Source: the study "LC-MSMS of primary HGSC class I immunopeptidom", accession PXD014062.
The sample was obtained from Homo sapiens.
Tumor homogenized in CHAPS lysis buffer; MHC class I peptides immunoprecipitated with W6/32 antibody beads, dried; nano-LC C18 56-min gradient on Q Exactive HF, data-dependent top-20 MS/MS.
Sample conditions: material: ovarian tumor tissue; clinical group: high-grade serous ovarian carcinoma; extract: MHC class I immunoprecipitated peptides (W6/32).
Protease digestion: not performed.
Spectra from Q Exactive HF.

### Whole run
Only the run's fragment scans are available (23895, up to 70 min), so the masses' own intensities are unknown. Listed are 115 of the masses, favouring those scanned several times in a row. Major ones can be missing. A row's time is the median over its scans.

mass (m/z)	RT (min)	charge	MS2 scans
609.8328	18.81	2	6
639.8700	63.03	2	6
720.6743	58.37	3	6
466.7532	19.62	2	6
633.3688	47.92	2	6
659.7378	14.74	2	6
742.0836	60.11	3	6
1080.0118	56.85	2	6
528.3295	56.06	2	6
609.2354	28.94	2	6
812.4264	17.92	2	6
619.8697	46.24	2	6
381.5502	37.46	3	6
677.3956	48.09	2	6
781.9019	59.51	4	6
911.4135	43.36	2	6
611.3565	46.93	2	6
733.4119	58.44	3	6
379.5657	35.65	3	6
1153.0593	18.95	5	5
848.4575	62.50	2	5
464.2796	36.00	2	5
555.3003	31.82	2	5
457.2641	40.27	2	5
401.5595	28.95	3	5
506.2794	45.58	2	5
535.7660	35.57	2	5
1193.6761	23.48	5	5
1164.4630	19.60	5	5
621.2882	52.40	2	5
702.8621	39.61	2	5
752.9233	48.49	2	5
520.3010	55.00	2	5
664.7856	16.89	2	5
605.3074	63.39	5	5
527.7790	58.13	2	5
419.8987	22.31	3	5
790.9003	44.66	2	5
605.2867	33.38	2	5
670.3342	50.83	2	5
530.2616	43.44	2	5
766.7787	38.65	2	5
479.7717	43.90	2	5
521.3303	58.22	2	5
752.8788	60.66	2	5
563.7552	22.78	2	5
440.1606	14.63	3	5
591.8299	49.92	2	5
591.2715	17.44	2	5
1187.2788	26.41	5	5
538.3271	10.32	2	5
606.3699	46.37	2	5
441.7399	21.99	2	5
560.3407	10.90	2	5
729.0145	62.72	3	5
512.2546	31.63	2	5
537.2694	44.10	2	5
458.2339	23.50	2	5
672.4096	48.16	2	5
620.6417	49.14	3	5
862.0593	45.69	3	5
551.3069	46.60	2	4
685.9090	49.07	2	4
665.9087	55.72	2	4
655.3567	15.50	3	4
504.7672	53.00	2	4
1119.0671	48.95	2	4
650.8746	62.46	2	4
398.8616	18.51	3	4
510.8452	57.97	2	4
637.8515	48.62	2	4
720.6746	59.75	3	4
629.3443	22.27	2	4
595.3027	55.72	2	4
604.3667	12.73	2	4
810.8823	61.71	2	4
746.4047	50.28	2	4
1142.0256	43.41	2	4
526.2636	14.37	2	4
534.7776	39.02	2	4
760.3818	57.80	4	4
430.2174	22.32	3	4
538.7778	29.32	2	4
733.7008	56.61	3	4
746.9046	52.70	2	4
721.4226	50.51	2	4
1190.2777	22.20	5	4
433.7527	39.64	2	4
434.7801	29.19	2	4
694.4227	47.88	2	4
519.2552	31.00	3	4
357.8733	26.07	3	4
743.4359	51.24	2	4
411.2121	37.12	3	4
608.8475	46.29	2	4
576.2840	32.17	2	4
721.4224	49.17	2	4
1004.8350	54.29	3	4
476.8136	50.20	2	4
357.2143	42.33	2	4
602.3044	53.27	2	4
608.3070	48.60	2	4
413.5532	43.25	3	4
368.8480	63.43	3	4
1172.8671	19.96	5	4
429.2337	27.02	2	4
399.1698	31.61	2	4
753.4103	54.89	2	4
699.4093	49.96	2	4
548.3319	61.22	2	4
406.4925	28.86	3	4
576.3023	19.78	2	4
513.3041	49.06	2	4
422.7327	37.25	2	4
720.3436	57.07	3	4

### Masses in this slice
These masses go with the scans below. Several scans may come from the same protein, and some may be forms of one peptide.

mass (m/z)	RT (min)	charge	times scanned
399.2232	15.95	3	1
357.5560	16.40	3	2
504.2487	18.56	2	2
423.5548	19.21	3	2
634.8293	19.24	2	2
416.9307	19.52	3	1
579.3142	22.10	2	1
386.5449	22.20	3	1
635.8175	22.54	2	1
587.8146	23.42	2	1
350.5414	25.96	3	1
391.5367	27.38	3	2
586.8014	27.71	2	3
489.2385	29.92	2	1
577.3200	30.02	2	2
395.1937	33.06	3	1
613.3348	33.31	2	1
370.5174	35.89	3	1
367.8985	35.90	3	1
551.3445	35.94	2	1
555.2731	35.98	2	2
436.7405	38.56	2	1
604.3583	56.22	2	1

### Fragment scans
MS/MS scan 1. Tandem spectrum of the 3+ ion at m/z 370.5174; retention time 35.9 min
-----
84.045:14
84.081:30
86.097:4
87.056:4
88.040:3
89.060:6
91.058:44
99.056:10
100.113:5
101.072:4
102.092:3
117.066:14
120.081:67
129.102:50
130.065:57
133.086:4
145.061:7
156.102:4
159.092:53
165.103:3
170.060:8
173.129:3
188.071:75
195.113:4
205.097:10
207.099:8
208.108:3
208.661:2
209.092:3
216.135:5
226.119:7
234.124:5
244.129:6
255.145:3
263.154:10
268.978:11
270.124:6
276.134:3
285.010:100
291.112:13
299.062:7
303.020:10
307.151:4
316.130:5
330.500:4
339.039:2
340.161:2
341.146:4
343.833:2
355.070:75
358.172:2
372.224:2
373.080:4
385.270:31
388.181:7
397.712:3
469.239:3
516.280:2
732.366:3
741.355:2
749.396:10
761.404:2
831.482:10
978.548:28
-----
Best match: GSKDKNFQW (0.98)
Ions assigned: imm. Q-NH3 (84.045) | imm. K-NH3 (84.081) | imm. N (87.056) | imm. D (88.040) | imm. Q (101.072) | a2 (117.066) | imm. F (120.081) | b2 (145.061) | imm. W (159.092) | y1 (205.097) | b3-H2O (255.145) | b6-NH3^2 (307.151) | y2-NH3 (316.130) | b4 (388.181) | b5 (516.280)

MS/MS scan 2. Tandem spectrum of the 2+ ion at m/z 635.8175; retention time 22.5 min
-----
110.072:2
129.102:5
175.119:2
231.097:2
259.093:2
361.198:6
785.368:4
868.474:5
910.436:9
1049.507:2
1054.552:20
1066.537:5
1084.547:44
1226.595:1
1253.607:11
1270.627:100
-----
Best match: SEIRHTADRW (0.90)
Ions assigned: imm. H (110.072) | y2 (361.198) | y6 (785.368) | b8 (910.436) | b9-NH3 (1049.507) | y8 (1054.552) | b9 (1066.537) | p (1270.627)

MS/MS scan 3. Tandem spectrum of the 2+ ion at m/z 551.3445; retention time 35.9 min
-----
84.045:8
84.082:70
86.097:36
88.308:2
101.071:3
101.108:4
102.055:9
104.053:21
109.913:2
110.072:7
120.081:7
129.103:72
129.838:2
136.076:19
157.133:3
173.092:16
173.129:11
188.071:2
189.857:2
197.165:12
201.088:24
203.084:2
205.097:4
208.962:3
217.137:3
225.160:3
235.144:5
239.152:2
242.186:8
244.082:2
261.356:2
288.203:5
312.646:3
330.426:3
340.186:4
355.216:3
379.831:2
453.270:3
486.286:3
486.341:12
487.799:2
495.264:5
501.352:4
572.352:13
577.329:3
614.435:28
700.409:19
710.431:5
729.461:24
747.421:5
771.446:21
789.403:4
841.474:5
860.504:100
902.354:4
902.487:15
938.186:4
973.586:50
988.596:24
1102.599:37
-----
Best match: KLMDKVVRL (0.99)
Ions assigned: imm. K-NH3 (84.082) | imm. L/I (86.097) | a1 (101.108) | imm. M (104.053) | b2-NH3 (225.160) | b2 (242.186) | y2 (288.203) | b3-H2O (355.216) | y4 (486.341) | y5 (614.435) | y6 (729.461) | y7 (860.504) | y8 (973.586)
Likely interfering peptide: AEMAQNAVRL/2 at m/z 551.79, with b2 (201.088) | y5 (572.352) | y6 (700.409) | y7 (771.446) | y8 (902.487)

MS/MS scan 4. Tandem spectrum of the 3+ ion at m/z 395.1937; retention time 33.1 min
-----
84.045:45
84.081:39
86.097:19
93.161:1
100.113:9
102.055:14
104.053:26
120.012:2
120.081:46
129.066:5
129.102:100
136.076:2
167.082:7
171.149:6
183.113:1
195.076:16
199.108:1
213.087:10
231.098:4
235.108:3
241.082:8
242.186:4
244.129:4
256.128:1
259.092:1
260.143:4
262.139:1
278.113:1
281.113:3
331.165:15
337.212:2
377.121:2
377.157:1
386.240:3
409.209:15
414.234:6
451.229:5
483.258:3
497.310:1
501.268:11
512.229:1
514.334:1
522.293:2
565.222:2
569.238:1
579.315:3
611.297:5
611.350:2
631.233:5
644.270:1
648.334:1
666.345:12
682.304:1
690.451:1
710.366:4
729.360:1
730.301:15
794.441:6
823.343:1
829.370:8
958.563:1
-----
Best match: EEMKSGLKDF (0.99)
Ions assigned: imm. E-H2O (84.045) | imm. K-NH3 (84.081) | imm. L/I (86.097) | a1 (102.055) | imm. M (104.053) | imm. F (120.081) | a2 (231.098) | b2-H2O (241.082) | b2 (259.092) | y2 (281.113) | int. KSGL (386.240) | y3 (409.209) | int. GLKD (414.234) | y4 (522.293) | y5 (579.315) | b6-H2O (644.270) | y6-H2O (648.334) | y6 (666.345) | y7 (794.441)

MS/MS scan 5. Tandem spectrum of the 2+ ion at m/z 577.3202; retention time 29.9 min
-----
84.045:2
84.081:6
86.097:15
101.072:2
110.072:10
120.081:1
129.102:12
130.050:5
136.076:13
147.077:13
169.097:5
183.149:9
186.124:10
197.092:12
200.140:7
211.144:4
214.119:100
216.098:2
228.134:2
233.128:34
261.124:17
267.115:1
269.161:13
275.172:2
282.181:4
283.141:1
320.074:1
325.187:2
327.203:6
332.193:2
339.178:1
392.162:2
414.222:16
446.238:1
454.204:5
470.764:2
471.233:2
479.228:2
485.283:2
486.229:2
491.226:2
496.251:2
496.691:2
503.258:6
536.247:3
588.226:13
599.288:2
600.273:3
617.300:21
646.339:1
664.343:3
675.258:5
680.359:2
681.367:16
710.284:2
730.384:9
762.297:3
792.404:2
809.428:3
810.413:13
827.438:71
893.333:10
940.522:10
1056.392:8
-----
Best match: VNLPINGNGKQ (0.99)
Ions assigned: imm. Q-NH3 (84.045) | imm. K-NH3 (84.081) | imm. L/I (86.097) | imm. Q (101.072) | y1-NH3 (130.050) | y1 (147.077) | int. LP-CO (183.149) | a2 (186.124) | b2-NH3 (197.092) | int. NL-CO (200.140) | int. LP (211.144) | b2 (214.119) | int. NL (228.134) | y2 (275.172) | int. NLP (325.187) | b3 (327.203) | y3 (332.193) | y8^2 (414.222) | y4 (446.238) | y9^2 (470.764) | y5-NH3 (486.229) | int. PINGN (496.251) | y5 (503.258) | y6-NH3 (600.273) | y6 (617.300) | y7 (730.384) | y8-NH3 (810.413) | y8 (827.438) | y9 (940.522)

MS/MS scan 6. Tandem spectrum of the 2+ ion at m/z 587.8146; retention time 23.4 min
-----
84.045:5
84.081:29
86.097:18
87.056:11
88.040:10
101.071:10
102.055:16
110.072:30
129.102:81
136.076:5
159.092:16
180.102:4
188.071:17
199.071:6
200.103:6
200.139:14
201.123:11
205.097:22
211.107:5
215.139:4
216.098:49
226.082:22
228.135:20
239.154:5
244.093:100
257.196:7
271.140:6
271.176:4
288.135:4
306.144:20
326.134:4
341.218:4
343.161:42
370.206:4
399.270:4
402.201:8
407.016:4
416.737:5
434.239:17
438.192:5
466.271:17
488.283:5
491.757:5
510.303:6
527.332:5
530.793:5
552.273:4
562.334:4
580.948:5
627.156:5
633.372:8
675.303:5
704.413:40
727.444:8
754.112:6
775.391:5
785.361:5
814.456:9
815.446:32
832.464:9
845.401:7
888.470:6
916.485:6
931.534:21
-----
Best match: NEVQAAKKTW (0.99)
Ions assigned: imm. E-H2O (84.045) | imm. K-NH3 (84.081) | a1 (87.056) | imm. Q (101.071) | imm. E (102.055) | imm. W (159.092) | int. QA (200.103) | int. AK (200.139) | y1 (205.097) | a2 (216.098) | b2-H2O (226.082) | int. VQ (228.135) | b2 (244.093) | int. KK (257.196) | int. QAA (271.140) | int. AAK (271.176) | y2-H2O (288.135) | y2 (306.144) | b3-NH3 (326.134) | b3 (343.161) | int. VQAA (370.206) | int. AAKK (399.270) | y7^2 (416.737) | y3 (434.239) | y8^2 (466.271) | y9^2 (530.793) | y4 (562.334) | y5 (633.372) | y6 (704.413) | y7-H2O (814.456) | y7-NH3 (815.446) | y7 (832.464) | y8 (931.534)

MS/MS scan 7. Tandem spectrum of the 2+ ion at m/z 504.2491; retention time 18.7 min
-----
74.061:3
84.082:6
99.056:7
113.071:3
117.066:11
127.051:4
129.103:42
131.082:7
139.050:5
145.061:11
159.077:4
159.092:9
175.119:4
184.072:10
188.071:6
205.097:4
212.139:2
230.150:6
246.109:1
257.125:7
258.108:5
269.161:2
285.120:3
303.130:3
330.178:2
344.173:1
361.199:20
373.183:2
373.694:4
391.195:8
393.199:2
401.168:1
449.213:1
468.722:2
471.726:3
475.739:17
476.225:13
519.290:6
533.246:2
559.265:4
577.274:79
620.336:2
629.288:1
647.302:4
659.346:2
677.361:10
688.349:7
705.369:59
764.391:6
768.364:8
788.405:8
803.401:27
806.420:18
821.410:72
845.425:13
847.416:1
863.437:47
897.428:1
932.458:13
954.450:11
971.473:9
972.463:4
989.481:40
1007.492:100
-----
Best match: GSGTKTDRW (0.99)
Ions assigned: imm. T (74.061) | imm. K-NH3 (84.082) | a2 (117.066) | b2-H2O (127.051) | int. GT-CO (131.082) | b2 (145.061) | int. GT (159.077) | imm. W (159.092) | b3-H2O (184.072) | y1 (205.097) | int. TK-H2O (212.139) | int. TK (230.150) | int. SGT (246.109) | b4-H2O (285.120) | b4 (303.130) | y2-NH3 (344.173) | y2 (361.199) | int. TDR (373.183) | b8-H2O^2 (393.199) | y8^2 (475.739) | y3 (476.225) | y4-H2O (559.265) | y4 (577.274) | b7-H2O (629.288) | b7 (647.302) | y5-NH3 (688.349) | y5 (705.369) | y6-H2O (788.405) | b8 (803.401) | y6 (806.420) | y7-H2O (845.425) | y7 (863.437) | y8-H2O (932.458) | p (1007.492)

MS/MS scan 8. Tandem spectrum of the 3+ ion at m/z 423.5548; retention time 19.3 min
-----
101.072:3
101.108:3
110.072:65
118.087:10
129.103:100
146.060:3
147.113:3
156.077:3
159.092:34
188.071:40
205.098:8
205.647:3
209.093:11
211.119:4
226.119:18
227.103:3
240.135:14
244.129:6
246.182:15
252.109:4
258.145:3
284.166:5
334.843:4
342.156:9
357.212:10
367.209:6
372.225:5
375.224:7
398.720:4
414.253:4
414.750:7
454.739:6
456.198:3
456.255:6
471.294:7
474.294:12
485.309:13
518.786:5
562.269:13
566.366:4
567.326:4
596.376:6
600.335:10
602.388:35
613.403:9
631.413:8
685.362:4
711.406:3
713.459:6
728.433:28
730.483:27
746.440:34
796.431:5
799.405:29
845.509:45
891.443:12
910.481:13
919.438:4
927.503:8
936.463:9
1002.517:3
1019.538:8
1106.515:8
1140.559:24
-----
Best match: KARVETQNHW (0.90)
Ions assigned: imm. Q (101.072) | a1 (101.108) | imm. H (110.072) | imm. W (159.092) | y1 (205.098) | b5-NH3^2 (284.166) | y2 (342.156) | b7-NH3^2 (398.720) | y3 (456.198) | int. ARVE (456.255) | y9-NH3^2 (562.269) | b5-NH3 (567.326) | b7-NH3 (796.431) | b8-NH3 (910.481) | b8 (927.503) | y9 (1140.559)

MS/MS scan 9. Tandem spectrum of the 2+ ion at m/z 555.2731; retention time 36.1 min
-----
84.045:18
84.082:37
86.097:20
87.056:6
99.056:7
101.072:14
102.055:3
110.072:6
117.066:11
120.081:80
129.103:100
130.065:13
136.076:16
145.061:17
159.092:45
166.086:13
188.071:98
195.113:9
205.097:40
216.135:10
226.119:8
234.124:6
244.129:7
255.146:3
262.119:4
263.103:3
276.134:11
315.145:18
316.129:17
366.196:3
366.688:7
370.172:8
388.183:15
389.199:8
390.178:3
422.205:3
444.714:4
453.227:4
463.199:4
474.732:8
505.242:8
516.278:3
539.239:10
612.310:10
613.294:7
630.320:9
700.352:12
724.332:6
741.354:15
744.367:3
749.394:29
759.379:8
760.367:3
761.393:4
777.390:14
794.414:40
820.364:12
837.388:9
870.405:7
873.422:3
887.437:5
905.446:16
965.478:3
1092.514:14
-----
The same neutral mass as scan 1, at another charge and at about the same time. Shared peaks include that scan's b2, b4, b5 and y1.
Best match: GSKDKNFQW (0.99)
Ions assigned: imm. Q-NH3 (84.045) | imm. K-NH3 (84.082) | imm. N (87.056) | imm. Q (101.072) | a2 (117.066) | imm. F (120.081) | b2 (145.061) | imm. W (159.092) | y1 (205.097) | b3-H2O (255.146) | y2-H2O (315.145) | y2-NH3 (316.129) | b4-H2O (370.172) | b4 (388.183) | b7^2 (389.199) | int. NFQ (390.178) | b8-NH3^2 (444.714) | b8^2 (453.227) | y3-NH3 (463.199) | y7-NH3^2 (474.732) | int. DKNF (505.242) | b5 (516.278) | b6-H2O (612.310) | b6-NH3 (613.294) | b6 (630.320) | a7 (749.394) | b7-H2O (759.379) | b7-NH3 (760.367) | b7 (777.390) | y6-NH3 (820.364) | y6 (837.388) | b8-H2O (887.437) | b8 (905.446) | y7 (965.478)

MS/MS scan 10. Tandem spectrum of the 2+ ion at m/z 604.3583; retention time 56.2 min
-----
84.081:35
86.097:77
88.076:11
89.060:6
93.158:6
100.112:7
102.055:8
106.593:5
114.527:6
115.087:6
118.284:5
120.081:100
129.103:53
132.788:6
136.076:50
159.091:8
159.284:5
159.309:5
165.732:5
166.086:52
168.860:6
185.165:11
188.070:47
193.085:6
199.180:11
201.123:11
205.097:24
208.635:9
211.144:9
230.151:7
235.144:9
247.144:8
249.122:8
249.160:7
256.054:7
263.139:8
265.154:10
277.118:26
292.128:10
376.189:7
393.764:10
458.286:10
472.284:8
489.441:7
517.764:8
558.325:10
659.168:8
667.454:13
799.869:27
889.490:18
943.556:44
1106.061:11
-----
Best match: KTKPIVFEVF (0.90)
Ions assigned: imm. K-NH3 (84.081) | imm. L/I (86.097) | imm. E (102.055) | imm. F (120.081) | y1 (166.086) | b2 (230.151) | y2-H2O (247.144) | y2 (265.154) | y3-H2O (376.189) | b8^2 (472.284) | b6 (667.454) | b8 (943.556)

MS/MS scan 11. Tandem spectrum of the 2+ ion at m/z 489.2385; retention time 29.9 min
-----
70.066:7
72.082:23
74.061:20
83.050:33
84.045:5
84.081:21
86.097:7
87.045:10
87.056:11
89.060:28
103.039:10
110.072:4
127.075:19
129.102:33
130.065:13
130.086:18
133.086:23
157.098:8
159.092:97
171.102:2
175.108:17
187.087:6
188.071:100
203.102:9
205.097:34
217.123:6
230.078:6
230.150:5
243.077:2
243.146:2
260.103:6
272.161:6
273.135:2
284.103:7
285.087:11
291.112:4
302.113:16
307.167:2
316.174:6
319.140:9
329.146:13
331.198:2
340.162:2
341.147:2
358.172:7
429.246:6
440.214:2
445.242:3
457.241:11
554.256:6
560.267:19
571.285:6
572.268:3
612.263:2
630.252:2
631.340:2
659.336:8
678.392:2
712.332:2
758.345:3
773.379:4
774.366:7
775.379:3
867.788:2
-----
Best match: TTKNDVNW (0.99)
Ions assigned: imm. V (72.082) | a1 (74.061) | imm. K-NH3 (84.081) | imm. N (87.056) | imm. W (159.092) | a2 (175.108) | y1-H2O (187.087) | b2 (203.102) | y1 (205.097) | y2-NH3 (302.113) | y2 (319.140) | int. NDV (329.146) | b3 (331.198) | int. KND (358.172) | b4 (445.242) | int. KNDV (457.241) | b5 (560.267) | y5-NH3 (630.252) | a6 (631.340) | b6 (659.336) | y6-NH3 (758.345) | b7 (773.379) | y6 (775.379)

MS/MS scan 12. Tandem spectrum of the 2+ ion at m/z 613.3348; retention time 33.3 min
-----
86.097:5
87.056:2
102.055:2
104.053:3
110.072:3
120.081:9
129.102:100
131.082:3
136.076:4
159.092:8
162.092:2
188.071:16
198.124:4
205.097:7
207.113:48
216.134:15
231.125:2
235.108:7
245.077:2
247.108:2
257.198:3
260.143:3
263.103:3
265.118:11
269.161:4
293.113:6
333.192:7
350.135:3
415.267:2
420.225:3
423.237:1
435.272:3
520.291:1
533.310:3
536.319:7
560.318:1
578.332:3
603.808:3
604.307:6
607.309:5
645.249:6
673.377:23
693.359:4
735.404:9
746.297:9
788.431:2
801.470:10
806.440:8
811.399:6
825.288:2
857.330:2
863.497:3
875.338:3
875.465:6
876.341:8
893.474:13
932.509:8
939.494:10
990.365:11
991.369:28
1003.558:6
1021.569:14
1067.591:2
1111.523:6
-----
Best match: GTKKYDLSKW (0.99)
Ions assigned: imm. L/I (86.097) | a2 (131.082) | imm. Y (136.076) | imm. W (159.092) | y1 (205.097) | b3-H2O (269.161) | y2 (333.192) | b4 (415.267) | y3 (420.225) | y4 (533.310) | b5-H2O (560.318) | b5 (578.332) | b6 (693.359) | b7-H2O (788.431) | b7 (806.440) | y6 (811.399) | b8-H2O (875.465) | b8 (893.474) | y7 (939.494) | b9-H2O (1003.558) | b9 (1021.569) | y8 (1067.591)
Likely interfering peptide: EYMKHTRLF/2 at m/z 612.81, with b2 (293.113) | y3 (435.272) | y4 (536.319) | y5 (673.377) | y6 (801.470) | y7 (932.509)

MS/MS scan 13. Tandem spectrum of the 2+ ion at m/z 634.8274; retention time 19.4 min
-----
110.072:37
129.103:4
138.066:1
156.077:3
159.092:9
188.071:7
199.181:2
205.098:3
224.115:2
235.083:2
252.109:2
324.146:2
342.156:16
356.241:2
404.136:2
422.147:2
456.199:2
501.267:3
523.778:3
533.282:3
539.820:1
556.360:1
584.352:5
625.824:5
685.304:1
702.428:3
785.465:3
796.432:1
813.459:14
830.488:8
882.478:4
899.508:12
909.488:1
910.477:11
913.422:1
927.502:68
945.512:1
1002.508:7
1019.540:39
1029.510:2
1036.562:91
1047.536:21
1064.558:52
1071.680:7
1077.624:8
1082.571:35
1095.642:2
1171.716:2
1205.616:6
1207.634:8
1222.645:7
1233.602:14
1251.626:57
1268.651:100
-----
The same neutral mass as scan 8, at another charge and at about the same time. The peaks in common include scan 8's b8, y1, y2 and y3.
Best match: KARVETQNHW (0.99)
Ions assigned: imm. H (110.072) | imm. W (159.092) | y1 (205.098) | y2-H2O (324.146) | y2 (342.156) | b3 (356.241) | y3 (456.199) | b9-H2O^2 (523.778) | a5 (556.360) | b5 (584.352) | p-H2O^2 (625.824) | y5 (685.304) | a7 (785.465) | b7-NH3 (796.432) | b7 (813.459) | a8 (899.508) | b8-H2O (909.488) | b8-NH3 (910.477) | y7 (913.422) | b8 (927.502) | a9 (1036.562) | b9-NH3 (1047.536) | b9 (1064.558) | p (1268.651)

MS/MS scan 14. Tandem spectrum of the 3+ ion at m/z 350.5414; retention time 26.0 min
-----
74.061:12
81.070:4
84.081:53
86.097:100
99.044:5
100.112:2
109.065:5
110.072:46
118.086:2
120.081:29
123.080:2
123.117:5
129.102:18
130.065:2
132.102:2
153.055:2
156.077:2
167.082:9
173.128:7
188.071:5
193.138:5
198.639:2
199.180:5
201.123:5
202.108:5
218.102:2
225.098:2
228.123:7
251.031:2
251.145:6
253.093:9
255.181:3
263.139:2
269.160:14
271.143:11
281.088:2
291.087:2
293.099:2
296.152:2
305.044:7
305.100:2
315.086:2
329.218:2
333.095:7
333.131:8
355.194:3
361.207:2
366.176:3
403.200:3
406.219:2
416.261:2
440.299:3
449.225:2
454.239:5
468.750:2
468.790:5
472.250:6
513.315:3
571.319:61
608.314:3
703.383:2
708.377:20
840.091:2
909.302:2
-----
Best match: KSLITTHHL (0.99)
Ions assigned: imm. T (74.061) | imm. K-NH3 (84.081) | imm. L/I (86.097) | imm. H (110.072) | y1 (132.102) | y2 (269.160) | b3 (329.218) | y6^2 (361.207) | y3 (406.219) | y5 (608.314) | y6-H2O (703.383)

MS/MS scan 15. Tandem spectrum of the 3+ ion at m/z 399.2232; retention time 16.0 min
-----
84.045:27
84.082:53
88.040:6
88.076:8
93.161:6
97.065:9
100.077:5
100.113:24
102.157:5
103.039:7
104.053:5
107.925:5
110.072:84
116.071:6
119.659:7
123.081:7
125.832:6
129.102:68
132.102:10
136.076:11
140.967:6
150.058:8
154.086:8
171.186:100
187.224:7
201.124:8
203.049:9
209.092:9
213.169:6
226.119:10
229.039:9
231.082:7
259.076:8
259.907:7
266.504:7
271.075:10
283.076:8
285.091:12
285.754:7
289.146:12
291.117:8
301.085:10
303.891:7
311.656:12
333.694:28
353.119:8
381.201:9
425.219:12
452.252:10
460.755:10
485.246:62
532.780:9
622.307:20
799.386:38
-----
Best match: REAQHINKSL (0.80); or none of these (0.20)
Ions assigned: imm. E-H2O (84.045) | imm. K-NH3 (84.082) | imm. H (110.072) | y1 (132.102) | y2-H2O (201.124) | b5^2 (311.656) | b7^2 (425.219) | b4 (485.246) | b9^2 (532.780) | b5 (622.307)

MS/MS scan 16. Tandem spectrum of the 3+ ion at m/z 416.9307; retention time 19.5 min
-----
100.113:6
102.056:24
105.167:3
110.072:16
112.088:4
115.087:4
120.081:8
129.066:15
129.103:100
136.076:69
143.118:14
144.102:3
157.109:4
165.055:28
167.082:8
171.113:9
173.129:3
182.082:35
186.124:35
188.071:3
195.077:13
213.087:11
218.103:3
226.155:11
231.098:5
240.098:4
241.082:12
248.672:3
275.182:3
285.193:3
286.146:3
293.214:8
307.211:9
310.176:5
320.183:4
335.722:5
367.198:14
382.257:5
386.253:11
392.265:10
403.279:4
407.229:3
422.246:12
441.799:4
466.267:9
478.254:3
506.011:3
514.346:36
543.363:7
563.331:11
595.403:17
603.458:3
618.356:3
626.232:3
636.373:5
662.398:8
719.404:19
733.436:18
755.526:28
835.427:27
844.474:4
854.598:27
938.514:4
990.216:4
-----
Best match: RTKKVGIVGKY (0.99)
Ions assigned: imm. R-NH3 (112.088) | imm. Y (136.076) | y1 (182.082) | b4-H2O^2 (248.672) | int. KVG (285.193) | b5^2 (307.211) | y2 (310.176) | b6^2 (335.722) | y3 (367.198) | b3 (386.253) | b7^2 (392.265) | b8^2 (441.799) | y4 (466.267) | b4 (514.346) | b5-H2O (595.403) | y6 (636.373)

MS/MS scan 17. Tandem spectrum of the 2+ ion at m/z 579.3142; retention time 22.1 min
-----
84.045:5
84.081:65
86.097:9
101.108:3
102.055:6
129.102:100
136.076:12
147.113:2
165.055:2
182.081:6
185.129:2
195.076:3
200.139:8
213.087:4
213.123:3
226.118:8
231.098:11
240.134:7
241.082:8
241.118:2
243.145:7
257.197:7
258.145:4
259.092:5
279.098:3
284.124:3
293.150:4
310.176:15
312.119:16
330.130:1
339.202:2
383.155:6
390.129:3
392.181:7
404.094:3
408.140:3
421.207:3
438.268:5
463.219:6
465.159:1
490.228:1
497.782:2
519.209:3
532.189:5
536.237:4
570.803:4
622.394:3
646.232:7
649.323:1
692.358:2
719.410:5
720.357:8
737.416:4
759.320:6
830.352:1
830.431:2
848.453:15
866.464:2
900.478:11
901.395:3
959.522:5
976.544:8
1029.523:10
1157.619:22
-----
Best match: KEYDLAKKY (0.99)
Ions assigned: imm. E-H2O (84.045) | imm. K-NH3 (84.081) | imm. L/I (86.097) | a1 (101.108) | imm. E (102.055) | imm. Y (136.076) | y1 (182.081) | b2-H2O (240.134) | b2-NH3 (241.118) | b2 (258.145) | y2-NH3 (293.150) | y2 (310.176) | int. EYD-H2O (390.129) | int. YDL (392.181) | int. EYD (408.140) | b3 (421.207) | y3 (438.268) | int. YDLA (463.219) | b4-NH3 (519.209) | b4 (536.237) | p-NH3^2 (570.803) | y5 (622.394) | b5 (649.323) | a6 (692.358) | y6-H2O (719.410) | b6 (720.357) | y6 (737.416) | b7-H2O (830.431) | b7 (848.453) | y7 (900.478) | b8-NH3 (959.522) | b8 (976.544) | y8 (1029.523) | p (1157.619)

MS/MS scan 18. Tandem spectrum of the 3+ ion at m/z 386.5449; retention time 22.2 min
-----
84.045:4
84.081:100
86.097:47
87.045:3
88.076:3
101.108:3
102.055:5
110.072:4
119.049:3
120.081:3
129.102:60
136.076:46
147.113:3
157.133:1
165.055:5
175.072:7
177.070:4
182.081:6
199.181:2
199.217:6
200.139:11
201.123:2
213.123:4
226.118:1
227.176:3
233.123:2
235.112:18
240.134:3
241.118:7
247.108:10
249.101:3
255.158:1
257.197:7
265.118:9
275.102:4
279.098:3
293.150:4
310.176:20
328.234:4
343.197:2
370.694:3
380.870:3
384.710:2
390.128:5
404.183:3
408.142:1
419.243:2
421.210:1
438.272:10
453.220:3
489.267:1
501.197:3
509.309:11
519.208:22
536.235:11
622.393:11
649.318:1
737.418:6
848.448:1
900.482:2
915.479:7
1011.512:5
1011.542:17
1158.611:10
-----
Same neutral mass as scan 17, at another charge and at about the same time. Shared peaks include that scan's b5, b7, y1, y2, y3, y5, y6 and y7.
Best match: KEYDLAKKY (0.99)
Ions assigned: imm. E-H2O (84.045) | imm. K-NH3 (84.081) | imm. L/I (86.097) | a1 (101.108) | imm. E (102.055) | imm. Y (136.076) | y1 (182.081) | b2-H2O (240.134) | b2-NH3 (241.118) | y4^2 (255.158) | y2-NH3 (293.150) | y2 (310.176) | int. AKK (328.234) | p-NH3^3 (380.870) | int. EYD-H2O (390.128) | b3-NH3 (404.183) | int. EYD (408.142) | b3 (421.210) | y3 (438.272) | y4 (509.309) | b4-NH3 (519.208) | b4 (536.235) | y5 (622.393) | b5 (649.318) | y6 (737.418) | b7 (848.448) | y7 (900.482) | y8-H2O (1011.512)

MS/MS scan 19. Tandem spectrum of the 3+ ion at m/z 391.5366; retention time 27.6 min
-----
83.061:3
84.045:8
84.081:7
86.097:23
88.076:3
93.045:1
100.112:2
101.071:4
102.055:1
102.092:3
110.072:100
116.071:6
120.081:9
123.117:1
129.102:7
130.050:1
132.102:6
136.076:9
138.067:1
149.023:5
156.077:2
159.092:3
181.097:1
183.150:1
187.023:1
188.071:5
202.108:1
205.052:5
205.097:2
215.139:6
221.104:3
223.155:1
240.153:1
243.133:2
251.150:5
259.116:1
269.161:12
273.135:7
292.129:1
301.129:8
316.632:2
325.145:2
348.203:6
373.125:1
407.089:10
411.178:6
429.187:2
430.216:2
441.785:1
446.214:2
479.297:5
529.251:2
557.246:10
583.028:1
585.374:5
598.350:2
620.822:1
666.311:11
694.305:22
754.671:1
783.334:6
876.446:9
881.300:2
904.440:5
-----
Best match: HYQQHPLHL (0.99)
Ions assigned: imm. Q-NH3 (84.045) | imm. L/I (86.097) | imm. Q (101.071) | imm. H (110.072) | y1 (132.102) | imm. Y (136.076) | y4^2 (240.153) | y2-H2O (251.150) | y2 (269.161) | a2 (273.135) | int. YQ (292.129) | b2 (301.129) | int. HPL (348.203) | b3-H2O (411.178) | b3 (429.187) | y4 (479.297) | a4 (529.251) | b4 (557.246) | a5 (666.311) | b5 (694.305) | a7 (876.446) | b7 (904.440)

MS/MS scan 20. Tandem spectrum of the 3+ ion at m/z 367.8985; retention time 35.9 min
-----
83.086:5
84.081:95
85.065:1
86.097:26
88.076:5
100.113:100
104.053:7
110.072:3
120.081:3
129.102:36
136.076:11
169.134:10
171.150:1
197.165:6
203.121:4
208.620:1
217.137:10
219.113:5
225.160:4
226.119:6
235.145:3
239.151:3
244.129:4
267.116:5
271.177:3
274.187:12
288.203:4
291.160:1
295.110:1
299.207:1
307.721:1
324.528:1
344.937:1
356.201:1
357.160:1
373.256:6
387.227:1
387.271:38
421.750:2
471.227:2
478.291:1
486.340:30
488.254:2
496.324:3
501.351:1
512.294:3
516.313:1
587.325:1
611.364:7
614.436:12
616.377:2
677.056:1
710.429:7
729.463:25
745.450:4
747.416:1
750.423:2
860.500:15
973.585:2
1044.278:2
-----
The same neutral mass as scan 3, in a different charge state and at about the same time. The peaks in common include that scan's y2, y4, y5, y6, y7 and y8.
Best match: KLMDKVVRL (0.99)
Ions assigned: imm. K-NH3 (84.081) | imm. L/I (86.097) | imm. M (104.053) | b2-NH3 (225.160) | y2-NH3 (271.177) | y2 (288.203) | y5-NH3^2 (299.207) | y5^2 (307.721) | b3-NH3 (356.201) | y3 (387.271) | y7-H2O^2 (421.750) | b4-NH3 (471.227) | y8-H2O^2 (478.291) | y4 (486.340) | b4 (488.254) | y5 (614.436) | y6 (729.463) | y7 (860.500) | y8 (973.585)

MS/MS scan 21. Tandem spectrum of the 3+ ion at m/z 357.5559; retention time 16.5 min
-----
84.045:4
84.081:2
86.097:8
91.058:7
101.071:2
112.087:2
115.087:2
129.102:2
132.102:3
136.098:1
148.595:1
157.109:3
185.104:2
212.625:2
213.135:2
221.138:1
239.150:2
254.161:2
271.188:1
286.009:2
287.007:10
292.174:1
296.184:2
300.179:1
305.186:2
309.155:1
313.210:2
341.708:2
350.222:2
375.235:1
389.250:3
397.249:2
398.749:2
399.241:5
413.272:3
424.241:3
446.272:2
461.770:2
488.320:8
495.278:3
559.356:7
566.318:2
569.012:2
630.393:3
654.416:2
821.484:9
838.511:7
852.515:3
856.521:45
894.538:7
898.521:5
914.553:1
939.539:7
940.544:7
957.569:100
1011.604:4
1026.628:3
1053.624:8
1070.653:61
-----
Best match: RRQAAVRTL (0.99)
Ions assigned: imm. Q-NH3 (84.045) | imm. L/I (86.097) | imm. Q (101.071) | imm. R-NH3 (112.087) | y1 (132.102) | b2-NH3^2 (148.595) | b2^2 (157.109) | b3-NH3^2 (212.625) | b3^2 (221.138) | b5^2 (292.174) | b2-NH3 (296.184) | b2 (313.210) | b6^2 (341.708) | y3 (389.250) | a3 (413.272) | b3-NH3 (424.241) | b8-NH3^2 (461.770) | y4 (488.320) | b4-NH3 (495.278) | y5 (559.356) | b5-NH3 (566.318) | y6 (630.393) | b7-NH3 (821.484) | b7 (838.511) | y8 (914.553) | p (1070.653)

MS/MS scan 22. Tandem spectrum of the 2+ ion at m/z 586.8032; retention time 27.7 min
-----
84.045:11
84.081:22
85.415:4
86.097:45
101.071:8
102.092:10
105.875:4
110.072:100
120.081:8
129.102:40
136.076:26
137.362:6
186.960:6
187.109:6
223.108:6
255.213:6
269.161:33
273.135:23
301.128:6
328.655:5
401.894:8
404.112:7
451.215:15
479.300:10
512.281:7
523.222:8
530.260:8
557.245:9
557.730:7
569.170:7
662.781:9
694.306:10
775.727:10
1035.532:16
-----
Same neutral mass as scan 19, in a different charge state and at about the same time. Recurring here: scan 19's b2, b4, b5, y2 and y4.
Best match: HYQQHPLHL (0.99)
Ions assigned: imm. Q-NH3 (84.045) | imm. L/I (86.097) | imm. Q (101.071) | imm. H (110.072) | imm. Y (136.076) | y2 (269.161) | a2 (273.135) | b2 (301.128) | y4 (479.300) | b4 (557.245) | b5 (694.306) | y8 (1035.532)

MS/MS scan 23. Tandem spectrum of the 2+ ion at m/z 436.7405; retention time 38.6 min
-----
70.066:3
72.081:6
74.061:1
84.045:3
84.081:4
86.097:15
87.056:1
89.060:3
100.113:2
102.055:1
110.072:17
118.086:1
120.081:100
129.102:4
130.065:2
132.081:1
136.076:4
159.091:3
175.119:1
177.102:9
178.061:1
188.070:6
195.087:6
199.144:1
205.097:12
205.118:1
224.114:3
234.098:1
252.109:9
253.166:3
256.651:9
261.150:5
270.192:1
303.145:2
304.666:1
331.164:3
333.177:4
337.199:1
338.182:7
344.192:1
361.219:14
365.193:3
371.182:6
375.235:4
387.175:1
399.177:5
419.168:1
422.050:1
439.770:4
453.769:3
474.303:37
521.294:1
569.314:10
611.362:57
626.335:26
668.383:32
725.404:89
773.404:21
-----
Best match: FGGHIRSV (0.98)
Ions assigned: imm. V (72.081) | imm. L/I (86.097) | imm. H (110.072) | y1 (118.086) | imm. F (120.081) | a2 (177.102) | int. GH (195.087) | b2 (205.097) | y2 (205.118) | int. GGH (252.109) | int. IR (270.192) | y3-NH3 (344.192) | y3 (361.219) | int. GGHI (365.193) | a4 (371.182) | b4 (399.177) | y4 (474.303) | y5 (611.362) | y6 (668.383) | y7 (725.404)

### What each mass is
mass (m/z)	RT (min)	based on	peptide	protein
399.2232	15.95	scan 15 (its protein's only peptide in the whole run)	REAQHINKSL (uncertain)	KIFC3, if the peptide is right (rests on one peptide)
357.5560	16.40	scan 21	RRQAAVRTL	TMC4
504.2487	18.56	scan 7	GSGTKTDRW	TMC4
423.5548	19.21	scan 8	KARVETQNHW	PSMA5
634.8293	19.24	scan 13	KARVETQNHW	PSMA5
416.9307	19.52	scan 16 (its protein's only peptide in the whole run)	RTKKVGIVGKY	RPL37A (rests on one peptide)
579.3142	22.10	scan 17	KEYDLAKKY	RANBP2 (or a close relative)
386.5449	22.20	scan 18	KEYDLAKKY	RANBP2 (or a close relative)
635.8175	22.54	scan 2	SEIRHTADRW	HSPB1
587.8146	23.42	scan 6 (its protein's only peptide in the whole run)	NEVQAAKKTW	RABGAP1 (rests on one peptide)
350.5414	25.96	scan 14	KSLITTHHL	PICALM
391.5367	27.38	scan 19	HYQQHPLHL	KIF1B
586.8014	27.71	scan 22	HYQQHPLHL	KIF1B
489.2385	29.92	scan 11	TTKNDVNW	PICALM
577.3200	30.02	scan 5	VNLPINGNGKQ	GSTP1
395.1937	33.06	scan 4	EEMKSGLKDF	RANBP2 (or a close relative)
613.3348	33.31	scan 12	GTKKYDLSKW	MYO6
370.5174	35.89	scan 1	GSKDKNFQW	RANBP2
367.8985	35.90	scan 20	KLMDKVVRL	CBLB (or a close relative)
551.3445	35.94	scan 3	KLMDKVVRL	CBLB (or a close relative)
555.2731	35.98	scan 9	GSKDKNFQW	RANBP2
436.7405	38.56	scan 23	FGGHIRSV	USP10
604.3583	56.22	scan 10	KTKPIVFEVF	KIF1B

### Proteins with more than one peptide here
- Scans 1, 4, 9, 17 and 18: 3 peptides of E3 SUMO-protein ligase RanBP2 (RANBP2, P49792). These scans cover residues 40-48, 2171-2180 and 2864-2872 of its 3224 residues. 2 of the peptides could also come from a close relative.
- Scans 7 and 21: 2 peptides of Voltage-gated chloride channel TMC4 (TMC4, Q7Z404). These scans cover residues 116-124 and 330-338 of its 712 residues.
- Scans 10, 19 and 22: 2 peptides of Kinesin-like protein KIF1B (KIF1B, O60333). These scans cover residues 1185-1194 and 1196-1204 of its 1816 residues.
- Scans 11 and 14: 2 peptides of Phosphatidylinositol-binding clathrin assembly protein (PICALM, Q13492). These scans cover residues 77-85 and 557-564 of its 652 residues.